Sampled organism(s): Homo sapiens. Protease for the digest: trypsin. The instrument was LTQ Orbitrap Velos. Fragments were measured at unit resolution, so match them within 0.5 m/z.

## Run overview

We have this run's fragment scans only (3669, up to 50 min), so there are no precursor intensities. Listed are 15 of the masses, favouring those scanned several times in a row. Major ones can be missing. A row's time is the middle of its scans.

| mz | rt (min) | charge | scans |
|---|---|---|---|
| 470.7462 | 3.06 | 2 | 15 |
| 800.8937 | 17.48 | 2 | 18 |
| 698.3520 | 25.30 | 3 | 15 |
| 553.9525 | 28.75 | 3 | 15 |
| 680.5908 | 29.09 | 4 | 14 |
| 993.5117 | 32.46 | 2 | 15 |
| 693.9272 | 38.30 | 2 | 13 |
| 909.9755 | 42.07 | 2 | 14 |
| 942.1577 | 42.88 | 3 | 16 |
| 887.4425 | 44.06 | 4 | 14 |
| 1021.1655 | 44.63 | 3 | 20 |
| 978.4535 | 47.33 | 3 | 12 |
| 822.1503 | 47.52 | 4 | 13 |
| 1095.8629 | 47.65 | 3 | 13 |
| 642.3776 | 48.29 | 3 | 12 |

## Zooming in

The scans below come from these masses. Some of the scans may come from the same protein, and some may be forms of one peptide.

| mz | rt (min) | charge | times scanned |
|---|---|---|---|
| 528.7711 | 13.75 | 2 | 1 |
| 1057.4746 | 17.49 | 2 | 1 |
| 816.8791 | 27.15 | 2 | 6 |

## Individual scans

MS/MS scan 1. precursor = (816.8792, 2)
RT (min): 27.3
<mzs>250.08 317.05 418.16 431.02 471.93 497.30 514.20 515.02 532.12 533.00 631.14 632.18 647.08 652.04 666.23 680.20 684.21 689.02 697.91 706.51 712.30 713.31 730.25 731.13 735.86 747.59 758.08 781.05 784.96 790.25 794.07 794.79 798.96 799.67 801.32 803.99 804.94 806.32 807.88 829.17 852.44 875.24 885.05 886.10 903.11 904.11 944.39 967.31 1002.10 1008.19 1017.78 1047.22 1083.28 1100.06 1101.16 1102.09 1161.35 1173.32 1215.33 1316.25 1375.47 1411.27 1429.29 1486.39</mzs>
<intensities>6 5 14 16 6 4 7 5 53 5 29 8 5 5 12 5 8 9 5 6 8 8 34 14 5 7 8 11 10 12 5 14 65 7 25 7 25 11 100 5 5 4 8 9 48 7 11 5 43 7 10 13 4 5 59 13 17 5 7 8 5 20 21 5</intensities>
Peak assignments:
| m/z | ion |
|---|---|
| 317.05 | y3 |
| 418.16 | y4 |
| 532.12 | y5 |
| 631.14 | y6 |
| 730.25 | y7 |
| 829.17 | y8 |
| 944.39 | y9 |
| 1047.22 | y10 |
| 1161.35 | y11 |
| 471.93 | b5 |
| 689.02 | b7 |
| 803.99 | b8 |
| 903.11 | b9 |
| 1002.10 | b10 |
| 1101.16 | b11 |
| 1215.33 | b12 |
| 1316.25 | b13 |
| 1429.29 | b14 |
| 1486.39 | b15 |
| 514.20 | y5-H2O |
| 712.30 | y7-H2O |
| 713.31 | y7-NH3 |
| 885.05 | b9-H2O |
| 886.10 | b9-NH3 |
| 1083.28 | b11-H2O |
| 1411.27 | b14-H2O |
| 807.88 | parent-H2O++ |
| 533.00 | y5 iso1 |
| 632.18 | y6 iso1 |
| 731.13 | y7 iso1 |
| 904.11 | b9 iso1 |
| 1102.09 | b11 iso1 |
Peptide call: [-17.0265]-QSSGENCDVVVNTLGK
Confidence in the match: 0.99
Source protein: Polymeric immunoglobulin receptor (PIGR, P01833)

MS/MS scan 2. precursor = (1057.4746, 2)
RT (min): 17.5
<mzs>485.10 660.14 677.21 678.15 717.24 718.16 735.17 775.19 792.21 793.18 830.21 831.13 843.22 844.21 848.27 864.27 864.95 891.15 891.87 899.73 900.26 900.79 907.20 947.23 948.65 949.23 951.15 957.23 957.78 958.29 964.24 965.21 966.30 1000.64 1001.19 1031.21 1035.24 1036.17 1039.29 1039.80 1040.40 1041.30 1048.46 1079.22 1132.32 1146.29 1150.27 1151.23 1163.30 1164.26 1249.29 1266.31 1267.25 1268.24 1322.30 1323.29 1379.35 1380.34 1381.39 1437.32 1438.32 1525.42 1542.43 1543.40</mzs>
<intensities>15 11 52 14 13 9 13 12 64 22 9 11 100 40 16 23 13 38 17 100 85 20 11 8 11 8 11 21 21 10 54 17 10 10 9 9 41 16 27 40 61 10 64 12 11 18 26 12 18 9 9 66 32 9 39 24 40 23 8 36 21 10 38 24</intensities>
Peak assignments:
| m/z | ion |
|---|---|
| 677.21 | y6 |
| 792.21 | y7 |
| 907.20 | y8 |
| 964.24 | y9 |
| 1035.24 | y10 |
| 1163.30 | y11 |
| 1266.31 | y12 |
| 1379.35 | y13 |
| 1542.43 | y14 |
| 864.27 | y16++ |
| 899.73 | y17++ |
| 957.23 | y18++ |
| 1000.64 | y19++ |
| 735.17 | b7 |
| 848.27 | b8 |
| 951.15 | b9 |
| 1079.22 | b10 |
| 1150.27 | b11 |
| 1322.30 | b13 |
| 1437.32 | b14 |
| 660.14 | y6-NH3 |
| 775.19 | y7-NH3 |
| 947.23 | y9-NH3 |
| 1146.29 | y11-NH3 |
| 1249.29 | y12-NH3 |
| 1525.42 | y14-NH3 |
| 830.21 | b8-H2O |
| 831.13 | b8-NH3 |
| 1132.32 | b11-H2O |
| 1048.46 | parent-H2O++ |
| 678.15 | y6 iso1 |
| 793.18 | y7 iso1 |
| 965.21 | y9 iso1 |
| 1036.17 | y10 iso1 |
| 1151.23 | b11 iso1 |
| 1164.26 | y11 iso1 |
| 1267.25 | y12 iso1 |
| 1323.29 | b13 iso1 |
| 1380.34 | y13 iso1 |
| 1438.32 | b14 iso1 |
| 1543.40 | y14 iso1 |
Peptide call: LSDAGQYLCQAGDDSNSNKK
Confidence in the match: 0.99
Source protein: Polymeric immunoglobulin receptor (PIGR, P01833)

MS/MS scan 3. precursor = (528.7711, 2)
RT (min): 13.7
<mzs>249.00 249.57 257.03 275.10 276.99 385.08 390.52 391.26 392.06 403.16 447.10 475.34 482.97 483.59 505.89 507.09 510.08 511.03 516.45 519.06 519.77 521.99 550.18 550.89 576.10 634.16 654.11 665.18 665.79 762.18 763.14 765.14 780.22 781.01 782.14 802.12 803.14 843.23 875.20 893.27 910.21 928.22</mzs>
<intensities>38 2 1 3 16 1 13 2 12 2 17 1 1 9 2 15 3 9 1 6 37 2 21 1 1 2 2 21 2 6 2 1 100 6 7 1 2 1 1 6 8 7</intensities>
Peak assignments:
| m/z | ion |
|---|---|
| 275.10 | y2 |
| 403.16 | y3 |
| 550.18 | y4 |
| 665.18 | y5 |
| 780.22 | y6 |
| 390.52 | y6++ |
| 447.10 | y7++ |
| 276.99 | b2 |
| 392.06 | b3 |
| 507.09 | b4 |
| 654.11 | b5 |
| 782.14 | b6 |
| 910.21 | b7 |
| 762.18 | y6-H2O |
| 249.00 | a2 |
| 519.77 | parent-H2O++ |
| 763.14 | y6-H2O iso1 |
Peptide call: YLDDFQKK
Confidence in the match: 0.99
Source protein: Apolipoprotein A-I (APOA1, P02647)

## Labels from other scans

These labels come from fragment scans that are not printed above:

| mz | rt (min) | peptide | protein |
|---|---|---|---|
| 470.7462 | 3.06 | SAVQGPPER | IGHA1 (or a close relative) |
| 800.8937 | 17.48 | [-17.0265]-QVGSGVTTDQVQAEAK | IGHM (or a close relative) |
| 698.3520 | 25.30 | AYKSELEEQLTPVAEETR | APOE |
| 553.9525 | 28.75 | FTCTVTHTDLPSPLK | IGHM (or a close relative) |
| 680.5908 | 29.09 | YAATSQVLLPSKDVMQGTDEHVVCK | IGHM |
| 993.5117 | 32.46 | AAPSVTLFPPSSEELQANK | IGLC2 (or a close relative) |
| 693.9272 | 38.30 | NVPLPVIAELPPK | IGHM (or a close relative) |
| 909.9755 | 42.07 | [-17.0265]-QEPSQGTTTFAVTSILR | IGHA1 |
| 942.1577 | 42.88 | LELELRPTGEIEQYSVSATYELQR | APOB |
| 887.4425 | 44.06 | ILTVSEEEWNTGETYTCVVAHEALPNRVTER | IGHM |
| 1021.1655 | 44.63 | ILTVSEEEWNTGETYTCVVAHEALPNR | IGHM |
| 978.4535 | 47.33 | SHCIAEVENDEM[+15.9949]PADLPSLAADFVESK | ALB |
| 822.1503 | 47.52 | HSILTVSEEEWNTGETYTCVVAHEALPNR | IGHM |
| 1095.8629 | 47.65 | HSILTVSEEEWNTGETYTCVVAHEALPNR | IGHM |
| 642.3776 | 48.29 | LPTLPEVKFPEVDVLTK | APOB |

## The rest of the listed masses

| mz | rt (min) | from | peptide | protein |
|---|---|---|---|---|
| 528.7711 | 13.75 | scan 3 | YLDDFQKK | APOA1 |
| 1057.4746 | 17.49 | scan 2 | LSDAGQYLCQAGDDSNSNKK | PIGR |
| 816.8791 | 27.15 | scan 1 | [-17.0265]-QSSGENCDVVVNTLGK | PIGR |

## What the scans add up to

- Scans 1 and 2: 2 peptides of Polymeric immunoglobulin receptor (PIGR, P01833). These scans cover residues 212-231 and 273-288 of its 764 residues.